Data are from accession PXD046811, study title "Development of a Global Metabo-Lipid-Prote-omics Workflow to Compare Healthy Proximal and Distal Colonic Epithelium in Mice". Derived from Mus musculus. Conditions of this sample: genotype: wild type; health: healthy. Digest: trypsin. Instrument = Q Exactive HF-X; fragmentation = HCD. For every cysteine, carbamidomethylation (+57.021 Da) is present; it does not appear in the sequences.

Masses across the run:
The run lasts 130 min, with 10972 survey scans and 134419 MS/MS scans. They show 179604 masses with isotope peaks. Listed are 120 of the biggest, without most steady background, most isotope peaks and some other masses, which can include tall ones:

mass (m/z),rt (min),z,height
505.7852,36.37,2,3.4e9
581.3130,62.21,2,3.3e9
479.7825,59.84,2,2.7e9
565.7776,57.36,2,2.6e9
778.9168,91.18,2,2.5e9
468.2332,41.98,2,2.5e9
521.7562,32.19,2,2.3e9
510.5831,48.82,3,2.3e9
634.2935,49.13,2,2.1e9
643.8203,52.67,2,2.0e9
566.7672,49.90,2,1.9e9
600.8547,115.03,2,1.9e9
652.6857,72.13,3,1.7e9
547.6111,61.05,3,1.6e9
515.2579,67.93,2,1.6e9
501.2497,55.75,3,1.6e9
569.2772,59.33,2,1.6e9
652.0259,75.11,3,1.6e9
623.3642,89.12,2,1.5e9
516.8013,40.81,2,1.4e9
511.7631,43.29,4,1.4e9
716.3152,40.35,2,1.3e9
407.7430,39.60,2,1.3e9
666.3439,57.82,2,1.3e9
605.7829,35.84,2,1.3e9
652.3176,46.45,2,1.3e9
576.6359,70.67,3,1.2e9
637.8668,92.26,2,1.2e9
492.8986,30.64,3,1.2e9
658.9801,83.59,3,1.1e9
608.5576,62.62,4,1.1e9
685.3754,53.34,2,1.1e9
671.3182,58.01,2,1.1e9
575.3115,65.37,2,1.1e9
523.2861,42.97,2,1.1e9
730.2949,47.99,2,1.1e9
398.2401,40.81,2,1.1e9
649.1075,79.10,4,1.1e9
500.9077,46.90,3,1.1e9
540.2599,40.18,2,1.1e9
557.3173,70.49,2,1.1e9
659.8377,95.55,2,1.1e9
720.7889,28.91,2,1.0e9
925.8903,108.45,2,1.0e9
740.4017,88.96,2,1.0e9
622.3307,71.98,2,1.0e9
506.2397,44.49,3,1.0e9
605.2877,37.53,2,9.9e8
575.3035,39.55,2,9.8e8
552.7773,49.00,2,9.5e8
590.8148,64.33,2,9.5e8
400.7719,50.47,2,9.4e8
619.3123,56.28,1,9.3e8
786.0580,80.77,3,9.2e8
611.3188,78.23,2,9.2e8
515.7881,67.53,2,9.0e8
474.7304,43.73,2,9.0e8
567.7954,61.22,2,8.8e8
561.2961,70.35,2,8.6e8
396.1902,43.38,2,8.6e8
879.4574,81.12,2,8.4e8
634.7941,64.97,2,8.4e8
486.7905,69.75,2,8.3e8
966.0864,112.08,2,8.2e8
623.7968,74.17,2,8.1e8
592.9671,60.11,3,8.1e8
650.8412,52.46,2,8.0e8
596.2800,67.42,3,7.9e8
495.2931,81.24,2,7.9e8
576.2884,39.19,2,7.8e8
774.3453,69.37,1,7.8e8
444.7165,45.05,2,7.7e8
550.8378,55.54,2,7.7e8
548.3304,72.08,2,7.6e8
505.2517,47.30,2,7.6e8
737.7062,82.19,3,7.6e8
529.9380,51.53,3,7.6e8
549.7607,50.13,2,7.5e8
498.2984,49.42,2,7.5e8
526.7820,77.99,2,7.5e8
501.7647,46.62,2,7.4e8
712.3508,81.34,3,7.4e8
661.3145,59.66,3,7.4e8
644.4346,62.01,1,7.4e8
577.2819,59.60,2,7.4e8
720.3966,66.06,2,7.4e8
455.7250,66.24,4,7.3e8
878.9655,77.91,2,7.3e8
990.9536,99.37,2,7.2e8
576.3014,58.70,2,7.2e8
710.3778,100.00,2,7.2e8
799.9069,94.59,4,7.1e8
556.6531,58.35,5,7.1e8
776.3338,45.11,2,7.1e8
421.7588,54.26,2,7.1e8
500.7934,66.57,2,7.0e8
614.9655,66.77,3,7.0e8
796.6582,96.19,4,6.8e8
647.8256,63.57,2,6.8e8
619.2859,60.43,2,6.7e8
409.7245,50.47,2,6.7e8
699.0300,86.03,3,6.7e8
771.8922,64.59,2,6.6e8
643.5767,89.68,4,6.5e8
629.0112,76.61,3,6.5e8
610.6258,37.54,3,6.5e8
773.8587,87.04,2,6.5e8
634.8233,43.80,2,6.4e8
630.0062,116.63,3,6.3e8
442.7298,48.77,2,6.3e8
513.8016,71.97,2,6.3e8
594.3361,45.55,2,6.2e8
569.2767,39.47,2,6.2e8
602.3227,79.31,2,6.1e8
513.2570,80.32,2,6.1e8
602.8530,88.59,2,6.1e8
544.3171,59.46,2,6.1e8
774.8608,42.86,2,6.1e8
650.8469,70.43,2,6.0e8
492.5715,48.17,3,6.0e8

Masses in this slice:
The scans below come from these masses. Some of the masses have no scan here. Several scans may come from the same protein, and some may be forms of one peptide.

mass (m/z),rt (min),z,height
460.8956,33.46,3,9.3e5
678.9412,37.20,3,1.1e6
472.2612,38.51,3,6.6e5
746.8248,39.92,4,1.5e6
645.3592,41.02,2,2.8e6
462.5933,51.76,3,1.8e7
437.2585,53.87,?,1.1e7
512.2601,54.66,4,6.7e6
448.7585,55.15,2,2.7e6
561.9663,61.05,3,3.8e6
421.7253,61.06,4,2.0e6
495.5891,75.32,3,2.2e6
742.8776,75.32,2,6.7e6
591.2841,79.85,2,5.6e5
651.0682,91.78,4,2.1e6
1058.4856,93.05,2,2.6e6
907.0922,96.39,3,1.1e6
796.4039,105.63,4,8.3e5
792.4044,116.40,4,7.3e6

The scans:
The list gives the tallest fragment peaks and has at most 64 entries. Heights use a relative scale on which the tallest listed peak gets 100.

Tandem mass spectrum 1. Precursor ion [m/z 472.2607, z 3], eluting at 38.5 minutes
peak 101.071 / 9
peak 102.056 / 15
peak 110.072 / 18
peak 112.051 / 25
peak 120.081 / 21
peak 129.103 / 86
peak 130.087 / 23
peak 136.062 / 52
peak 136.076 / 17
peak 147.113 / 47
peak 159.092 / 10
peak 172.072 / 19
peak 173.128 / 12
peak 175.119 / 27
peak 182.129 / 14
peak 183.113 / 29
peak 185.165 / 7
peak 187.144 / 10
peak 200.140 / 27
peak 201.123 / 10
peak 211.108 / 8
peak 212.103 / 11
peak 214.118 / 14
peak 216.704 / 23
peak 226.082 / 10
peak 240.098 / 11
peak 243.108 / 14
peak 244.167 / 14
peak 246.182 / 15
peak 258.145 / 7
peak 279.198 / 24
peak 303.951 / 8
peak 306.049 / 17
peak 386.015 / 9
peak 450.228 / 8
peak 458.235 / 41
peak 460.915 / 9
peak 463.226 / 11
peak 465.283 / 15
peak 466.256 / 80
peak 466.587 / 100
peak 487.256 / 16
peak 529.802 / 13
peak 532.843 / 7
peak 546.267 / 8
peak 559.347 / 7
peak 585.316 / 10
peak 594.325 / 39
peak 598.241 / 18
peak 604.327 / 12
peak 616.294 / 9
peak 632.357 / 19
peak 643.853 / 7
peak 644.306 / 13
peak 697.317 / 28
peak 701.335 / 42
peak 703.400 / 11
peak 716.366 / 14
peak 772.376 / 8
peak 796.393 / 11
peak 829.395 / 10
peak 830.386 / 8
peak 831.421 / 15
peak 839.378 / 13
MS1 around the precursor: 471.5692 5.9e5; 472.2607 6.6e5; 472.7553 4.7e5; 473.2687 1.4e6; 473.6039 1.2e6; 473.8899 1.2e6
Assignment: QVEEKEDLLRR
ID confidence: firm
Other candidates: none close
Protein: Swi5-dependent recombination DNA repair protein 1 homolog (Sfr1, Q8BP27)
Labelled peaks:
101.071	a1
102.056	immonium E
175.119	y1
200.140	a2
211.108	b2-NH3
279.198	y4 2+
465.283	y7 2+
466.256	p-H2O 3+
466.587	p-NH3 3+
529.802	y8 2+
585.316	y9-H2O 2+
594.325	y9 2+
643.853	y10 2+

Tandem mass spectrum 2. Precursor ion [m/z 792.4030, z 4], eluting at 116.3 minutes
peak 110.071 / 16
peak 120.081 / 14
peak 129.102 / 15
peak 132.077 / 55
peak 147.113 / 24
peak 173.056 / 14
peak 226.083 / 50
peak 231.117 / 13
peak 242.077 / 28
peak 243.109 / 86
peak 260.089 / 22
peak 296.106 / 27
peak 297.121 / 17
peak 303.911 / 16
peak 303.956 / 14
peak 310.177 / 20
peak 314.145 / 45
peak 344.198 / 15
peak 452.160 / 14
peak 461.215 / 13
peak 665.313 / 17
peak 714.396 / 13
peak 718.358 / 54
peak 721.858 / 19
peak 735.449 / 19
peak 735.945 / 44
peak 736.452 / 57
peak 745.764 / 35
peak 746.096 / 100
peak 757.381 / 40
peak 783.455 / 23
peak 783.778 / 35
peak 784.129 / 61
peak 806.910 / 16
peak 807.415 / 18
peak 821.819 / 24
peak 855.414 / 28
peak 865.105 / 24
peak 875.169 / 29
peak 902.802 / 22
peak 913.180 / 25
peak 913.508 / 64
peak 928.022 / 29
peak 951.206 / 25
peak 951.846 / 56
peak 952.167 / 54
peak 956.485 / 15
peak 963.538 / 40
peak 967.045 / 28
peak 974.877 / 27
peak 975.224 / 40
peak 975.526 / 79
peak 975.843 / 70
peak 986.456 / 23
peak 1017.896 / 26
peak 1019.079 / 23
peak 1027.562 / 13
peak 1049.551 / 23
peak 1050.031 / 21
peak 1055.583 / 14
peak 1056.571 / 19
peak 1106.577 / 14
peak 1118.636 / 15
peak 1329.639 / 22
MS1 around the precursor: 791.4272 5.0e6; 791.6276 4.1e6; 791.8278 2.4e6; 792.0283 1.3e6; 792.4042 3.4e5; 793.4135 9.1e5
Assignment: NQAFLTGSHISVADLVAITELMHPVSAGCK
ID confidence: good
Other candidates: none close
Protein: Glutathione S-transferase theta-3 (Gstt3, Q99L20)
Labelled peaks:
110.071	immonium H
120.081	immonium F
129.102	y1-H2O
147.113	y1
226.083	b2-NH3
243.109	b2
297.121	b3-NH3
314.145	b3
461.215	b4
665.313	y12 2+
718.358	y7
721.858	y13 2+
757.381	y14 2+
806.910	y15 2+
807.415	y15 2+ isotope
855.414	y8
865.105	y25 3+
902.802	y26 3+
956.485	y18 2+
986.456	y9
1049.551	y20 2+
1329.639	y12

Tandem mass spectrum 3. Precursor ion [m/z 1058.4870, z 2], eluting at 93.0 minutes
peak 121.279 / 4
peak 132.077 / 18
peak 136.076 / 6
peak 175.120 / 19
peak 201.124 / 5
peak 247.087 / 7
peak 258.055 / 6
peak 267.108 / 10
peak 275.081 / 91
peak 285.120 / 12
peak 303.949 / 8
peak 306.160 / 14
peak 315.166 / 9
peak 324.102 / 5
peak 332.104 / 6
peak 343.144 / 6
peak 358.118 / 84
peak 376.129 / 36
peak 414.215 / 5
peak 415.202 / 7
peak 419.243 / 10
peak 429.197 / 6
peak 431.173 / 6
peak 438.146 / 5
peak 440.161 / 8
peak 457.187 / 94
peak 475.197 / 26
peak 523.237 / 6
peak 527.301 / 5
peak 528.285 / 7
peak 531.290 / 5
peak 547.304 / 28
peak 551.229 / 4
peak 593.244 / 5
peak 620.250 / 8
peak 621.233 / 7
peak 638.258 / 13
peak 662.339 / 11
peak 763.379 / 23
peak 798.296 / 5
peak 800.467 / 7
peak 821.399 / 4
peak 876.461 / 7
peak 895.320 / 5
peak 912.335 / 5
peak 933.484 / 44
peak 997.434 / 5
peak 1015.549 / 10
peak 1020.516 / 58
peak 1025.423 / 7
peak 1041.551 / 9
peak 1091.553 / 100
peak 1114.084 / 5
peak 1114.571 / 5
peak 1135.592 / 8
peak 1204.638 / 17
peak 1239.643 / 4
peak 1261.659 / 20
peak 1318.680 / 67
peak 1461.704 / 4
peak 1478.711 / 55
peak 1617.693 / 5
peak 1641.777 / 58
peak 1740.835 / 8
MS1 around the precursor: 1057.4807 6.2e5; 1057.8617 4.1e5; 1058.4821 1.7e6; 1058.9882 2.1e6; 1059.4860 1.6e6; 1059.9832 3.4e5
Assignment: NCTVYCGGIASGLTDQLMR
ID confidence: firm
Other candidates: none close
Protein: Nucleolysin TIAR (Tial1, P70318)
Labelled peaks:
136.076	immonium Y
175.120	y1
201.124	internal TV
247.087	a2
258.055	b2-NH3
275.081	b2
306.160	y2
324.102	internal YC
358.118	b3-H2O
376.129	b3
419.243	y3
438.146	internal YCGG
457.187	b4-H2O
475.197	b4
547.304	y4
620.250	b5-H2O
621.233	b5-NH3
638.258	b5
763.379	y6
798.296	b6
821.399	y15 2+
876.461	y7
912.335	b8
933.484	y8
1020.516	y9
1025.423	b9
1091.553	y10
1204.638	y11
1261.659	y12
1318.680	y13
1478.711	y14
1641.777	y15
1740.835	y16

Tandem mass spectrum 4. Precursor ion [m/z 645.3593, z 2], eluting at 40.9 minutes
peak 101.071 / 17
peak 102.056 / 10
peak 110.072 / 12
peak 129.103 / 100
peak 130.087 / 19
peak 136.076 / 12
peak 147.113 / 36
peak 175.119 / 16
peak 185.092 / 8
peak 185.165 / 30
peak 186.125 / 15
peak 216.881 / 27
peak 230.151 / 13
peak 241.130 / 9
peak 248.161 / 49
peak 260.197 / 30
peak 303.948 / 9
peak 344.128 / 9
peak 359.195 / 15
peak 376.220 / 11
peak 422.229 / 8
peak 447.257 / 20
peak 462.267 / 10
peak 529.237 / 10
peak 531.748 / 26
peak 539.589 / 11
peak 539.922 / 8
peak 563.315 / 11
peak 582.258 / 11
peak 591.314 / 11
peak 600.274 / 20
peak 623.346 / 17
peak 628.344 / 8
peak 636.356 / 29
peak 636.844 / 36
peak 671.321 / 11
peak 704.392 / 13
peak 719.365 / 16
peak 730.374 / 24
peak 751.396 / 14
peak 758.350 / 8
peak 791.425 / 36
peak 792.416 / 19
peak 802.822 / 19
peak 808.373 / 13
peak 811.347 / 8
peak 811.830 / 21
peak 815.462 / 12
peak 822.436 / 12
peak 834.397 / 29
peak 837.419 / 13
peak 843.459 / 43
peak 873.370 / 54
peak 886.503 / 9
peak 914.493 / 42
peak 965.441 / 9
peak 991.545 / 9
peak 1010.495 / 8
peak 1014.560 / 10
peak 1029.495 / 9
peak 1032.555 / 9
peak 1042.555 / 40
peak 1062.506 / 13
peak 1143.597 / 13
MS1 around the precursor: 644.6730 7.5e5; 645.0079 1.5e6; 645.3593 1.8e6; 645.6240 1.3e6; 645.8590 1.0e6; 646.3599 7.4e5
Assignment: TRTEELIAQTK
ID confidence: firm
Other candidates: none close
Protein: Neurolysin, mitochondrial (Nln, Q91YP2)
Labelled peaks:
101.071	immonium Q
102.056	immonium E
129.103	y1-H2O
130.087	y1-NH3
147.113	y1
230.151	y2-H2O
241.130	b2-NH3
248.161	y2
359.195	y3-NH3
376.220	y3
422.229	b7 2+
447.257	y4
636.356	p-H2O 2+
636.844	p-NH3 2+
730.374	b6
815.462	a7
843.459	b7
886.503	a8
914.493	b8
1014.560	a9
1032.555	y9
1042.555	b9
1143.597	b10

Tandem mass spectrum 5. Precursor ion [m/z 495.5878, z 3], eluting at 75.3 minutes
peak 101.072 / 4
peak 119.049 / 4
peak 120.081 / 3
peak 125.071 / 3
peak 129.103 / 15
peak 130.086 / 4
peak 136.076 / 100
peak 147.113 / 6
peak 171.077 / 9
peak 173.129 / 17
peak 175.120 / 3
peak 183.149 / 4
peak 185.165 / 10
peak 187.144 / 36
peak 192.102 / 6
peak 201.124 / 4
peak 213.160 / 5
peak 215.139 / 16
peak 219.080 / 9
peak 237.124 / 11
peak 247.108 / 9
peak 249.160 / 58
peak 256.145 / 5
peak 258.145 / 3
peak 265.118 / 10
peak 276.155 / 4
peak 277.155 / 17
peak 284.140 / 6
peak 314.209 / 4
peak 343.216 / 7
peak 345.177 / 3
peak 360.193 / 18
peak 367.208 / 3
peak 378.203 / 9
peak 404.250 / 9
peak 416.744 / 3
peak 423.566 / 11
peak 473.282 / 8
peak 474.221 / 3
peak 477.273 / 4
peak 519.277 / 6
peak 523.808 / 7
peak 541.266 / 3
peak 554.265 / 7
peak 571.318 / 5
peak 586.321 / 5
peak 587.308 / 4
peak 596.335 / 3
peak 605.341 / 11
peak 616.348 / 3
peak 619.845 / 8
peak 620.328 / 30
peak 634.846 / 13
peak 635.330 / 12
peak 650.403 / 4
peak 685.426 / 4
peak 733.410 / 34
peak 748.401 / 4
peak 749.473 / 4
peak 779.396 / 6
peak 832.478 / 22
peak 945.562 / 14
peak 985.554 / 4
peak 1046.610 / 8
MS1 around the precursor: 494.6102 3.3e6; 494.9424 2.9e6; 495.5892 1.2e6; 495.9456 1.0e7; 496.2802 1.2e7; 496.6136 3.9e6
Assignment: DMPPLMDPALKEK
ID confidence: good
Other candidates: none close
Protein: Glutathione S-transferase theta-3 (Gstt3, Q99L20)
Labelled peaks:
129.103	y1-H2O
130.086	y1-NH3
147.113	y1
219.080	a2
258.145	y2-H2O
276.155	y2
343.216	y6 2+
404.250	y3
554.265	b5
571.318	y10 2+
619.845	y11 2+
685.426	y6
Apparently also in the isolation window: YLYTLVITDKEK (3+, m/z 495.95): b2 277.155, y4 519.277, b4 541.266, y5 620.328, y6 733.410, y7 832.478, y8 945.562, y9 1046.610

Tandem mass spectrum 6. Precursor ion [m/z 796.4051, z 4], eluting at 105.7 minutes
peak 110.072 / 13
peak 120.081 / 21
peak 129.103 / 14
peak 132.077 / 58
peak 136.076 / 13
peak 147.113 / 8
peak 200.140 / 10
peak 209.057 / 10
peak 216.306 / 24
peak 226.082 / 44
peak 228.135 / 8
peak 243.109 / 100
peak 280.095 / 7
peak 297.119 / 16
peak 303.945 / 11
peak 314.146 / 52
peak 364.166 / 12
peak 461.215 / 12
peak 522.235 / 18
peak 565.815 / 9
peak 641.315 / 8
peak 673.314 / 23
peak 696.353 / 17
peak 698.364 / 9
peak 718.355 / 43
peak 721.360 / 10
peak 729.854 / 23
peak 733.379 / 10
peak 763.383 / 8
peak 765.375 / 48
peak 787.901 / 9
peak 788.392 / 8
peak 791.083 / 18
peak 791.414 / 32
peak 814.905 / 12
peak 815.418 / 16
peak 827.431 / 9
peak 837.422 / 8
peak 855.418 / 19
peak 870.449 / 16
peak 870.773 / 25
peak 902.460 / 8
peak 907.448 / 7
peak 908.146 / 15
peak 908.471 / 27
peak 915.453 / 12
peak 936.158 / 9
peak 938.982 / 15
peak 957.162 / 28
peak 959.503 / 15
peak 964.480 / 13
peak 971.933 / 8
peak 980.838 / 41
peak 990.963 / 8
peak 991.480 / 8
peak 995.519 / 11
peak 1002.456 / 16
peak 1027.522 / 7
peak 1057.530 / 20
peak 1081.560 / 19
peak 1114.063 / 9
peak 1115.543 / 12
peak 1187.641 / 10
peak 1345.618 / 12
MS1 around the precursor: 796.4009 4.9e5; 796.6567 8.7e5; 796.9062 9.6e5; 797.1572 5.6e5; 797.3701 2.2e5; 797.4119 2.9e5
Relative to scan 2, this peptide measures about 16.01 Da heavier. Shared peaks include scan 2's b2, b3, b4, y1, y7 and y8. Shifted by that mass, divided by the ion's charge: scan 2's y9 to 1002.456, y12 to 1345.618, y12 2+ to 673.314, y13 2+ to 729.854, y14 2+ to 765.375.
Assignment: NQAFLTGSHISVADLVAITELM(+15.99)HPVSAGCK
ID confidence: firm
Other candidates: none close
Protein: Glutathione S-transferase theta-3 (Gstt3, Q99L20)
Labelled peaks:
110.072	immonium H
120.081	immonium F
129.103	y1-H2O
147.113	y1
226.082	b2-NH3
243.109	b2
297.119	b3-NH3
314.146	b3
364.166	y3
461.215	b4
522.235	y5
641.315	y12-CH4SO 2+
673.314	y12 2+
718.355	y7
721.360	b14 2+
729.854	y13 2+
733.379	y14-CH4SO 2+
765.375	y14 2+
814.905	y15 2+
827.431	b16 2+
855.418	y8
870.449	y25 3+
908.146	y26 3+
957.162	y27 3+
959.503	b28 3+
964.480	y18 2+
980.838	y28 3+
1002.456	y9
1057.530	y20 2+
1114.063	y21 2+
1115.543	y10
1345.618	y12

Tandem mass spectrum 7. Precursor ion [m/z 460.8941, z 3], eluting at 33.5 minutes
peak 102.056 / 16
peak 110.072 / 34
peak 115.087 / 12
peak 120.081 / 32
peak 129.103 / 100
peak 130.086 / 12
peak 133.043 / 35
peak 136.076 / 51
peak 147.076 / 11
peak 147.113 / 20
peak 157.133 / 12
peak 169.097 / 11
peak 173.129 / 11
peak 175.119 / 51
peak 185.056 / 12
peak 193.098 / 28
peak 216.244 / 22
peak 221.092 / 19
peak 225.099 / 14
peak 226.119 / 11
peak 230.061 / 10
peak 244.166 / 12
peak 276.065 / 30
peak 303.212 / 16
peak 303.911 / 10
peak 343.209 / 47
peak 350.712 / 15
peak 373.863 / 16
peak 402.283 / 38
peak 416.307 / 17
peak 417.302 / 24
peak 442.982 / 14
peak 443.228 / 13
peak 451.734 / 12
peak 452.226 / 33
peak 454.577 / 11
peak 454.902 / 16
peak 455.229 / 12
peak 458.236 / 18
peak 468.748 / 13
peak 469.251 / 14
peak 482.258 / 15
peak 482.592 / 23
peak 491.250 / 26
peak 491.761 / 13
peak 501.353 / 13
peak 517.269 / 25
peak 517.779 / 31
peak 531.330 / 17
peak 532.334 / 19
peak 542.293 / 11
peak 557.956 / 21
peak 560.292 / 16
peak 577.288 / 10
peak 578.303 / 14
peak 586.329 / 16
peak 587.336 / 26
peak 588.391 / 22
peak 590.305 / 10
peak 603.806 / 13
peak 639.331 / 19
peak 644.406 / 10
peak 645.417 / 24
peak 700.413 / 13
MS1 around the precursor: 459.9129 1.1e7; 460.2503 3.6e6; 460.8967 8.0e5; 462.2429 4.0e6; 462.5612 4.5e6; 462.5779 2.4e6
Assignment: SSSHSFCSVVKR
ID confidence: firm
Other candidates: none close
Protein: Swi5-dependent recombination DNA repair protein 1 homolog (Sfr1, Q8BP27)
Labelled peaks:
110.072	immonium H
120.081	immonium F
133.043	immonium C(cam)
147.076	a2
175.119	y1
303.212	y2
373.863	y9 3+
402.283	y3
491.761	y8 2+
501.353	y4
560.292	y9 2+
588.391	y5
603.806	y10 2+

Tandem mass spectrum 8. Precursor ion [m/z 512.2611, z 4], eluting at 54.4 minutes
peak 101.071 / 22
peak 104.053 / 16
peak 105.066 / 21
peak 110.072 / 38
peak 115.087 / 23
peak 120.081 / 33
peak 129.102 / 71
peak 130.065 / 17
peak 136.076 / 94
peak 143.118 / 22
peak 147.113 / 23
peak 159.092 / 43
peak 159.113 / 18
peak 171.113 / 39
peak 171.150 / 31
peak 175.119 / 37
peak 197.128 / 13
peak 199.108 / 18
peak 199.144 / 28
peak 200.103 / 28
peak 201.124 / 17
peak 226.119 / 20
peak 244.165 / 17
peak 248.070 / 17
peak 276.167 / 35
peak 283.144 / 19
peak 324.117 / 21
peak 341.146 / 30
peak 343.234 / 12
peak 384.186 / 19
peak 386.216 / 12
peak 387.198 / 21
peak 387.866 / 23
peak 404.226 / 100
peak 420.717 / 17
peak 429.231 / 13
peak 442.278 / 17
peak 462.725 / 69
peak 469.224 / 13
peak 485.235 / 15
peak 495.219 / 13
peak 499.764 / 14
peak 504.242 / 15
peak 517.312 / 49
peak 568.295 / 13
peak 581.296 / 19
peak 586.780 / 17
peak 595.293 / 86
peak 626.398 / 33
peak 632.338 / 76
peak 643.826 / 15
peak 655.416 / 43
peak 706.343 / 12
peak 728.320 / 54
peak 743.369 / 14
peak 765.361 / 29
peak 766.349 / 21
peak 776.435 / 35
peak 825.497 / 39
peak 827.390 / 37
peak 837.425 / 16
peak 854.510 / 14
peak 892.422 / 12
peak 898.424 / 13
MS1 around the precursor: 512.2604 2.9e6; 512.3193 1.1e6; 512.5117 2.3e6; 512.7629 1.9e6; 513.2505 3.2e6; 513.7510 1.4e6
Assignment: KYKAPDHWYPQDLQTR
ID confidence: firm
Other candidates: none close
Protein: Glutathione S-transferase theta-3 (Gstt3, Q99L20)
Labelled peaks:
101.071	immonium Q
110.072	immonium H
136.076	immonium Y
159.092	immonium W
175.119	y1
276.167	y2
341.146	internal PQD
386.216	y3-H2O
387.198	y3-NH3
404.226	y3
420.717	b7 2+
429.231	y7 2+
485.235	internal QDLQ
517.312	y4
586.780	b9-NH3 2+
595.293	b9 2+
632.338	y5
643.826	b10 2+
743.369	y6-NH3
765.361	b12 2+
Apparently also in the isolation window: TPVCVYMR (2+, m/z 513.25): b2 199.108, y3 469.224, y4 568.295, y5 728.320, y6 827.390

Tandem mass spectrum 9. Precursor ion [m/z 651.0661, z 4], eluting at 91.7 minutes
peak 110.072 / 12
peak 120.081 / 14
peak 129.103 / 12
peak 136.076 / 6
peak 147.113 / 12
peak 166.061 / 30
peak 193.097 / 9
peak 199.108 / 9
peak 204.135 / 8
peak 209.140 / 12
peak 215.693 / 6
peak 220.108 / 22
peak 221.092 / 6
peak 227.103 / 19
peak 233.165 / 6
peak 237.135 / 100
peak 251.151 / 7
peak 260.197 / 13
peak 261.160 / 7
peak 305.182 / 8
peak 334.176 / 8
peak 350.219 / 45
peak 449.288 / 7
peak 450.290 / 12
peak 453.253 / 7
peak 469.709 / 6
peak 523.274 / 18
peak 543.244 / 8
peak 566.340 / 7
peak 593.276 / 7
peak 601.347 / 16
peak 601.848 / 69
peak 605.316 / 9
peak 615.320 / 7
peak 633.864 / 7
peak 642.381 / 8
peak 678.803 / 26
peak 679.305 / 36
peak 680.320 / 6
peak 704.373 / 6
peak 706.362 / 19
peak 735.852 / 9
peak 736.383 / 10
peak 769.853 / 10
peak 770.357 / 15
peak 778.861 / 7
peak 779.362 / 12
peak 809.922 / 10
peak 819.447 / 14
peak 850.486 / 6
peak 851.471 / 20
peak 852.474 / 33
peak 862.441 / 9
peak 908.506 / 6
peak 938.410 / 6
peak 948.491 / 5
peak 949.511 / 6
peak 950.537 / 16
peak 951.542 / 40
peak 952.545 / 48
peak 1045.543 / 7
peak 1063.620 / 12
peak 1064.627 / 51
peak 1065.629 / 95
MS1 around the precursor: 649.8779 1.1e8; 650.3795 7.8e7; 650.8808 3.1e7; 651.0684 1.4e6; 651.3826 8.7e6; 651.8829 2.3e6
Assignment: DTSNHFHVFVGDLSPEITTEDIK
ID confidence: good
Other candidates: none close
Protein: Nucleolysin TIAR (Tial1, P70318)
Labelled peaks:
110.072	immonium H
120.081	immonium F
129.103	y1-H2O
147.113	y1
260.197	y2
469.709	b8 2+
523.274	y9 2+
543.244	b9 2+
605.316	y5
678.803	b12 2+
679.305	b12 2+ isotope
706.362	y6
769.853	b14-H2O 2+
770.357	b14-H2O 2+ isotope
778.861	b14 2+
779.362	b14 2+ isotope
819.447	y7
938.410	b8
948.491	y8
1045.543	y9

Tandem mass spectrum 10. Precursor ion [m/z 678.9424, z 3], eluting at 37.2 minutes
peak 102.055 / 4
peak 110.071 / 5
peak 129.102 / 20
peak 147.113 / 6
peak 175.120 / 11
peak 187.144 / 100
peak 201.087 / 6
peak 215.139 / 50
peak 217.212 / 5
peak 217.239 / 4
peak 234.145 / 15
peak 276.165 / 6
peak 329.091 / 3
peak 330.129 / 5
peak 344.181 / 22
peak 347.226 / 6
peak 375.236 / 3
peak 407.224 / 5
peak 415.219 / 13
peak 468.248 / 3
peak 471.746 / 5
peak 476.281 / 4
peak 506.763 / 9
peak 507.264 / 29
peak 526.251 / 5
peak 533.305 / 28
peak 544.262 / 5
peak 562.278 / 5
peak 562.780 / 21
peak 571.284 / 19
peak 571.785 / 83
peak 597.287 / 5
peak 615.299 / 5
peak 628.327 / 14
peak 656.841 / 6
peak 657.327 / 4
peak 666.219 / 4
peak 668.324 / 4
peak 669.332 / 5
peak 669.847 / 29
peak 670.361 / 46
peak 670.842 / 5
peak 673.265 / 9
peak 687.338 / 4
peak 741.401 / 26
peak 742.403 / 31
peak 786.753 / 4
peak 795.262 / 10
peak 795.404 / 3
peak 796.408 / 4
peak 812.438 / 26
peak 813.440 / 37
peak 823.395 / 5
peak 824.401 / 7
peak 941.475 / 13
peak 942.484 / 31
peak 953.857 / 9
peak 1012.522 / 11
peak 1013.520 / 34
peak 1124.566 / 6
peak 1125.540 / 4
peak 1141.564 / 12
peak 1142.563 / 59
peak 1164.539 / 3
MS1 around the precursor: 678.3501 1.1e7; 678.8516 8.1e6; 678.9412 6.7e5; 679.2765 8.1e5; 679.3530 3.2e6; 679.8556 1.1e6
Assignment: KMEDDHDDDDDEEVISK
ID confidence: good
Other candidates: none close
Protein: General transcription factor 3C polypeptide 1 (Gtf3c1, Q8K284)
Labelled peaks:
102.055	immonium E
110.071	immonium H
129.102	y1-H2O
147.113	y1
215.139	y4-NH3 2+
234.145	y2
344.181	y6-NH3 2+
347.226	y3
666.219	b11 2+
673.265	p-NH3 3+
786.753	b13-NH3 2+
795.262	b13 2+
953.857	y16 2+

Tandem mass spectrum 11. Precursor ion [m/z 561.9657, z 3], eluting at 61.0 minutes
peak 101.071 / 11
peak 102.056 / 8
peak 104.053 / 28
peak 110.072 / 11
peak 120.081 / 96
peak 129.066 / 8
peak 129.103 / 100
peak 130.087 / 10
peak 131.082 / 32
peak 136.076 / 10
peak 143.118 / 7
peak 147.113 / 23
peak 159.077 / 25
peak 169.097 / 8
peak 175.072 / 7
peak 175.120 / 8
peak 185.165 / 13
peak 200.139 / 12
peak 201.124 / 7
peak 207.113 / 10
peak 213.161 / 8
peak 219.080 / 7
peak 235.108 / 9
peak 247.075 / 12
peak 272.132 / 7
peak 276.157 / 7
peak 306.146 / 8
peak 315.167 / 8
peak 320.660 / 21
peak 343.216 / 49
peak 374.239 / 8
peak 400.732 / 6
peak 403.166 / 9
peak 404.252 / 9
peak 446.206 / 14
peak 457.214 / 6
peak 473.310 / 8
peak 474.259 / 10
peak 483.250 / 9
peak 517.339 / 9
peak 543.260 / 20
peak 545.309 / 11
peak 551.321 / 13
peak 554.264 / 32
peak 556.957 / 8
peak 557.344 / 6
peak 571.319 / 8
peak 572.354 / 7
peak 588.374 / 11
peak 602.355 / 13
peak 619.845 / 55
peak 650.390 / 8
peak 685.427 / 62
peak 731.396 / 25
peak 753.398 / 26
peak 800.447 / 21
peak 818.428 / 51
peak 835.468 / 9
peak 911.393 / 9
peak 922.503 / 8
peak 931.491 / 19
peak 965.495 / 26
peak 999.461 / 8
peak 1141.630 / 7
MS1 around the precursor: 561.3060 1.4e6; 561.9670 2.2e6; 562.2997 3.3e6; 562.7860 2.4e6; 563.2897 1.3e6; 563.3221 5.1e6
Against scan 5, the neutral mass is about 199.13 Da heavier. Shared peaks include scan 5's y1, y2, y3, y6, y6 2+, y10 2+ and y11 2+. Moved by the same mass: that scan's b5 to 753.398 (b7 here).
Assignment: AKDMPPLMDPALKEK
ID confidence: firm
Other candidates: none close
Protein: Glutathione S-transferase theta-3 (Gstt3, Q99L20)
Labelled peaks:
102.056	immonium E
104.053	immonium M
129.103	y1-H2O
130.087	y1-NH3
147.113	y1
200.139	b2
272.132	b5 2+
276.157	y2
315.167	b3
320.660	b6 2+
343.216	y6 2+
400.732	y7 2+
404.252	y3
446.206	b4
457.214	internal PLMD
517.339	y4
543.260	b5
554.264	internal PPLMD
571.319	y10 2+
588.374	y5
619.845	y11 2+
685.427	y6
753.398	b7
800.447	y7
931.491	y8
999.461	b9
1141.630	y10

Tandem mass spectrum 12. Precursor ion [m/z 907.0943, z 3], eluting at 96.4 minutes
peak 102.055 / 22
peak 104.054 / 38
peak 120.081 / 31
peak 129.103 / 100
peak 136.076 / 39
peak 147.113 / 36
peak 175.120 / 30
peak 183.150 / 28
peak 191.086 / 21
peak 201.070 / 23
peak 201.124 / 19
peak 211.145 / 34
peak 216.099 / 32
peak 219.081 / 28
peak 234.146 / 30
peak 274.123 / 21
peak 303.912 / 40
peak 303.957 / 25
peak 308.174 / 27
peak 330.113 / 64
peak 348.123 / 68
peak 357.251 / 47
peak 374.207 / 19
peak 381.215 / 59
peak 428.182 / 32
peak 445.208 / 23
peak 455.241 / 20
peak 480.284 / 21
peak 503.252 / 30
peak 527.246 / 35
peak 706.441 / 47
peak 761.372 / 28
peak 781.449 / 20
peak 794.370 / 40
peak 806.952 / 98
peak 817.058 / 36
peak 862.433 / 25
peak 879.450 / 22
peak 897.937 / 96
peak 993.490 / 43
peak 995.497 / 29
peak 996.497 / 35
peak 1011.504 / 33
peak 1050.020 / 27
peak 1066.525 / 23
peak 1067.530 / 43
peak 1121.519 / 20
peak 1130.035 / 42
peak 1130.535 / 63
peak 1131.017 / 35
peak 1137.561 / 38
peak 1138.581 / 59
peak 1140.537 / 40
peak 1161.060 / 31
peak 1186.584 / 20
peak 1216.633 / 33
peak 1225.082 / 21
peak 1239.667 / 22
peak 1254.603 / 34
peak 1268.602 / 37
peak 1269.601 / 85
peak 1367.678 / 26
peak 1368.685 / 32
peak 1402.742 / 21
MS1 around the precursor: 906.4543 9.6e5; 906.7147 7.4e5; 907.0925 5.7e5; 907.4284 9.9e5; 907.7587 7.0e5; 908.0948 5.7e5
Assignment: MSELCIDFNKNLNEDDTSLVFSK
ID confidence: firm
Other candidates: none close
Protein: Neurolysin, mitochondrial (Nln, Q91YP2)
Labelled peaks:
102.055	immonium E
104.054	immonium M
120.081	immonium F
129.103	y1-H2O
147.113	y1
191.086	a2
201.070	b2-H2O
219.081	b2
234.146	y2
330.113	b3-H2O
348.123	b3
381.215	y3
480.284	y4
781.449	y7
862.433	y15 2+
879.450	y8-NH3
993.490	y17 2+
1011.504	y9
1050.020	y18 2+
1121.519	y19-NH3 2+
1130.035	y19 2+
1130.535	y19 2+ isotope
1140.537	y10
1186.584	y20 2+
1254.603	y11
1367.678	y12
1368.685	y12 isotope
Apparently also in the isolation window: QSTQVMAASMSAFDPLK (2+, m/z 906.44): b2 216.099, y3 357.251, b4 445.208, y9 995.497, y10 1066.525, y11 1137.561, y12 1268.602

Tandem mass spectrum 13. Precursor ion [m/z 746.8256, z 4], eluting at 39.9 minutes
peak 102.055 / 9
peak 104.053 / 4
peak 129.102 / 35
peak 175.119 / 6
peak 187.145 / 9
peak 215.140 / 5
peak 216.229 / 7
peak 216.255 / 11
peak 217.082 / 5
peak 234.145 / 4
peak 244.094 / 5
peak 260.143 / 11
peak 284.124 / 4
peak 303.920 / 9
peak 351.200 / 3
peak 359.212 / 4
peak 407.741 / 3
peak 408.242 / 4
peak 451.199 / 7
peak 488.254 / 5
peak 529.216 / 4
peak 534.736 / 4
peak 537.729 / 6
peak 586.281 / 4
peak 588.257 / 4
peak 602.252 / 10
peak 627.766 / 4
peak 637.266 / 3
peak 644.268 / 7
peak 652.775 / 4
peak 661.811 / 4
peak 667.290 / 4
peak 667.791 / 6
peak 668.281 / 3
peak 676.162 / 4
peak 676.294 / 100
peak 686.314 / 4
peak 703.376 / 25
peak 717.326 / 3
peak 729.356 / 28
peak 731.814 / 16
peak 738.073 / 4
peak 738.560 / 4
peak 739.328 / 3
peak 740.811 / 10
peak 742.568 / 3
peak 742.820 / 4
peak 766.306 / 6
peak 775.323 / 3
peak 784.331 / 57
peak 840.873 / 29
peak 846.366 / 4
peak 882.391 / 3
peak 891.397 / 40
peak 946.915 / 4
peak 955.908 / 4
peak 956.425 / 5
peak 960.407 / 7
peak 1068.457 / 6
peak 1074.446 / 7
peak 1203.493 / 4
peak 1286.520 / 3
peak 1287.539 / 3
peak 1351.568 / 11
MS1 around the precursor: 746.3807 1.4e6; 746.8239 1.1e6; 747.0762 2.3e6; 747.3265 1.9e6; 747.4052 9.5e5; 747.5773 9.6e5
Assignment: MKVENDENNETLSEPGESSKEENCSK
ID confidence: firm
Other candidates: none close
Protein: Swi5-dependent recombination DNA repair protein 1 homolog (Sfr1, Q8BP27)
Labelled peaks:
102.055	immonium E
104.053	immonium M
129.102	y1-H2O
187.145	internal TL-CO
215.140	internal TL
217.082	internal SE
234.145	y2
244.094	internal EN
260.143	b2
284.124	internal EPG
359.212	b3
451.199	y12 3+
488.254	b4
529.216	b9-NH3 2+
534.736	y9 2+
537.729	b9 2+
586.281	internal PGESSK
602.252	b10 2+
627.766	y11 2+
637.266	y5
644.268	b11-NH3 2+
652.775	b11 2+
667.290	y12-H2O 2+
667.791	y12-H2O 2+ isotope
676.294	y12 2+
717.326	b6
731.814	y13-H2O 2+
740.811	y13 2+
742.568	p-NH3 4+
742.820	p-NH3 4+ isotope
766.306	y6
775.323	y14-H2O 2+
784.331	y14 2+
840.873	y15 2+
846.366	b7
882.391	y16-H2O 2+
891.397	y16 2+
946.915	y17-H2O 2+
960.407	b8
1068.457	y9
1074.446	b9
1203.493	b10
1286.520	b11-H2O
1351.568	y12

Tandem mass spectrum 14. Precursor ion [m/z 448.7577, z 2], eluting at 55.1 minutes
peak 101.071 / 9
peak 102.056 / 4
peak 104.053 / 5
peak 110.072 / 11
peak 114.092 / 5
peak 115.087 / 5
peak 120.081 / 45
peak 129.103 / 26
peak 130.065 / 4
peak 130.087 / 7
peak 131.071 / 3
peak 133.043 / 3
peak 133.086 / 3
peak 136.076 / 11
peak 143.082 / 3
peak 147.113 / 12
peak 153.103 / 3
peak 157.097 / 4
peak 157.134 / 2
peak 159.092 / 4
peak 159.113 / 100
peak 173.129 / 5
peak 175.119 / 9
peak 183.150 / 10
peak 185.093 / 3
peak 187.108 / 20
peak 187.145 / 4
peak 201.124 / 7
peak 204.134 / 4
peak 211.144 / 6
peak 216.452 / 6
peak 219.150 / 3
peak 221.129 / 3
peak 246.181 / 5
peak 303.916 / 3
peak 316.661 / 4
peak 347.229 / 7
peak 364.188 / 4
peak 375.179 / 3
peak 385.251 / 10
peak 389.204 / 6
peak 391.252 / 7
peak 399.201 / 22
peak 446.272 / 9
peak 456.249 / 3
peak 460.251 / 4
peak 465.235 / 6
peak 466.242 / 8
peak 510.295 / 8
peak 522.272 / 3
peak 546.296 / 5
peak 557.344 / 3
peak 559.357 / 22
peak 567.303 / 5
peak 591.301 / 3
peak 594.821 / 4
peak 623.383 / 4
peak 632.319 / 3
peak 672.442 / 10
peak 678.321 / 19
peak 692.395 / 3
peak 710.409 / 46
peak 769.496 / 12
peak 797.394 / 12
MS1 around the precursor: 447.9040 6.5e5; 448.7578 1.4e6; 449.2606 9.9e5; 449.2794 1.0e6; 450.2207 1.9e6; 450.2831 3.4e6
Assignment: SVSLYTVK
ID confidence: firm
Other candidates: none close
Protein: Neurolysin, mitochondrial (Nln, Q91YP2)
Labelled peaks:
129.103	y1-H2O
130.087	y1-NH3
136.076	immonium Y
147.113	y1
159.113	a2
187.108	b2
246.181	y2
347.229	y3
364.188	internal SLY
465.235	internal SLYT
510.295	y4
623.383	y5
692.395	y6-H2O
710.409	y6

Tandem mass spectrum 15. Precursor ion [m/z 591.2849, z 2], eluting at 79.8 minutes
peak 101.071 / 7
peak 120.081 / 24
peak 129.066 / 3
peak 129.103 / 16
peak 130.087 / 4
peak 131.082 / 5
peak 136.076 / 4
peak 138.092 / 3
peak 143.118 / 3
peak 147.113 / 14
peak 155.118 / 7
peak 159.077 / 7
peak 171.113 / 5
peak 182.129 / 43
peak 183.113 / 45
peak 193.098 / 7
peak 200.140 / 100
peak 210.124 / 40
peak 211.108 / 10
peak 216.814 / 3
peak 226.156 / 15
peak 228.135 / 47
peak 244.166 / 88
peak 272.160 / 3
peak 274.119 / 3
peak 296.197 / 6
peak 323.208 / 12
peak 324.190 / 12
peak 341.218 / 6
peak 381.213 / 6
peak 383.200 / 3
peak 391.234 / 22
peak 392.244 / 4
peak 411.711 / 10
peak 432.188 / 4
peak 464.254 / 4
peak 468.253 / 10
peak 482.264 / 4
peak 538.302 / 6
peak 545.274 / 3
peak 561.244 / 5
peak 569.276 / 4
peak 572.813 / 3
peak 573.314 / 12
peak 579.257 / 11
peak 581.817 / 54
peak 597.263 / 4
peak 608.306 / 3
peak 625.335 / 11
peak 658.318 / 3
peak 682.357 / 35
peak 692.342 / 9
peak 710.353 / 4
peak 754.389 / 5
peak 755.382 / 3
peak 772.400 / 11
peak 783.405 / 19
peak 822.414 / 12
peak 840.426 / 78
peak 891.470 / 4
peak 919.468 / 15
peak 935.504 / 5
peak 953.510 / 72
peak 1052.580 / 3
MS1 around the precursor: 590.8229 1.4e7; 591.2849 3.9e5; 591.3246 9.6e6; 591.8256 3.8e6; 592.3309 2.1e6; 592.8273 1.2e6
Assignment: no reliable match
Seems to contain ions of: QVIGTGSFFPK (2+, m/z 590.82): y1 147.113, b2 228.135, y2 244.166, b3 341.218, y3 391.234, y4 538.302, y5 625.335, y6 682.357, y7 783.405, y8 840.426, y9 953.510, y10 1052.580

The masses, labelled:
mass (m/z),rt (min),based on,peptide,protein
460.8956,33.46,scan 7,SSSHSFCSVVKR,Sfr1
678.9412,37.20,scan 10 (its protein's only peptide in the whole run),KMEDDHDDDDDEEVISK,Gtf3c1 (rests on one peptide)
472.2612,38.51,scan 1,QVEEKEDLLRR,Sfr1
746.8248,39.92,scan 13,MKVENDENNETLSEPGESSKEENCSK,Sfr1
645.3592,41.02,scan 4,TRTEELIAQTK,Nln
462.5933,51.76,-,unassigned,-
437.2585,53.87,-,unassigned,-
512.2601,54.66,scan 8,KYKAPDHWYPQDLQTR,Gstt3
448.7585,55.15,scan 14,SVSLYTVK,Nln
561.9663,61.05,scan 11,AKDMPPLMDPALKEK,Gstt3
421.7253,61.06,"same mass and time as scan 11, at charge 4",AKDMPPLMDPALKEK,Gstt3
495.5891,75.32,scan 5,DMPPLMDPALKEK,Gstt3
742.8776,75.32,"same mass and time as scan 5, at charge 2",DMPPLMDPALKEK,Gstt3
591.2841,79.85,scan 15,unassigned,-
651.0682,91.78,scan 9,DTSNHFHVFVGDLSPEITTEDIK,Tial1
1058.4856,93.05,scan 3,NCTVYCGGIASGLTDQLMR,Tial1
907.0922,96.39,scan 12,MSELCIDFNKNLNEDDTSLVFSK,Nln
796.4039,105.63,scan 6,NQAFLTGSHISVADLVAITELM(+15.99)HPVSAGCK,Gstt3
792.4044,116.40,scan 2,NQAFLTGSHISVADLVAITELMHPVSAGCK,Gstt3

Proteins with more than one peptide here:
- Scans 1, 7 and 13: 3 peptides of Swi5-dependent recombination DNA repair protein 1 homolog (Sfr1, Q8BP27). These scans cover residues 139-176 and 235-245 of its 319 residues.
- Scans 2, 5, 6, 8 and 11: 4 peptides of Glutathione S-transferase theta-3 (Gstt3, Q99L20). These scans cover residues 77-92, 154-183 and 217-231 of its 241 residues.
- Scans 3 and 9: 2 peptides of Nucleolysin TIAR (Tial1, P70318). These scans cover residues 109-131 and 221-239 of its 392 residues.
- Scans 4, 12 and 14: 3 peptides of Neurolysin, mitochondrial (Nln, Q91YP2). These scans cover residues 59-69, 195-217 and 417-424 of its 704 residues.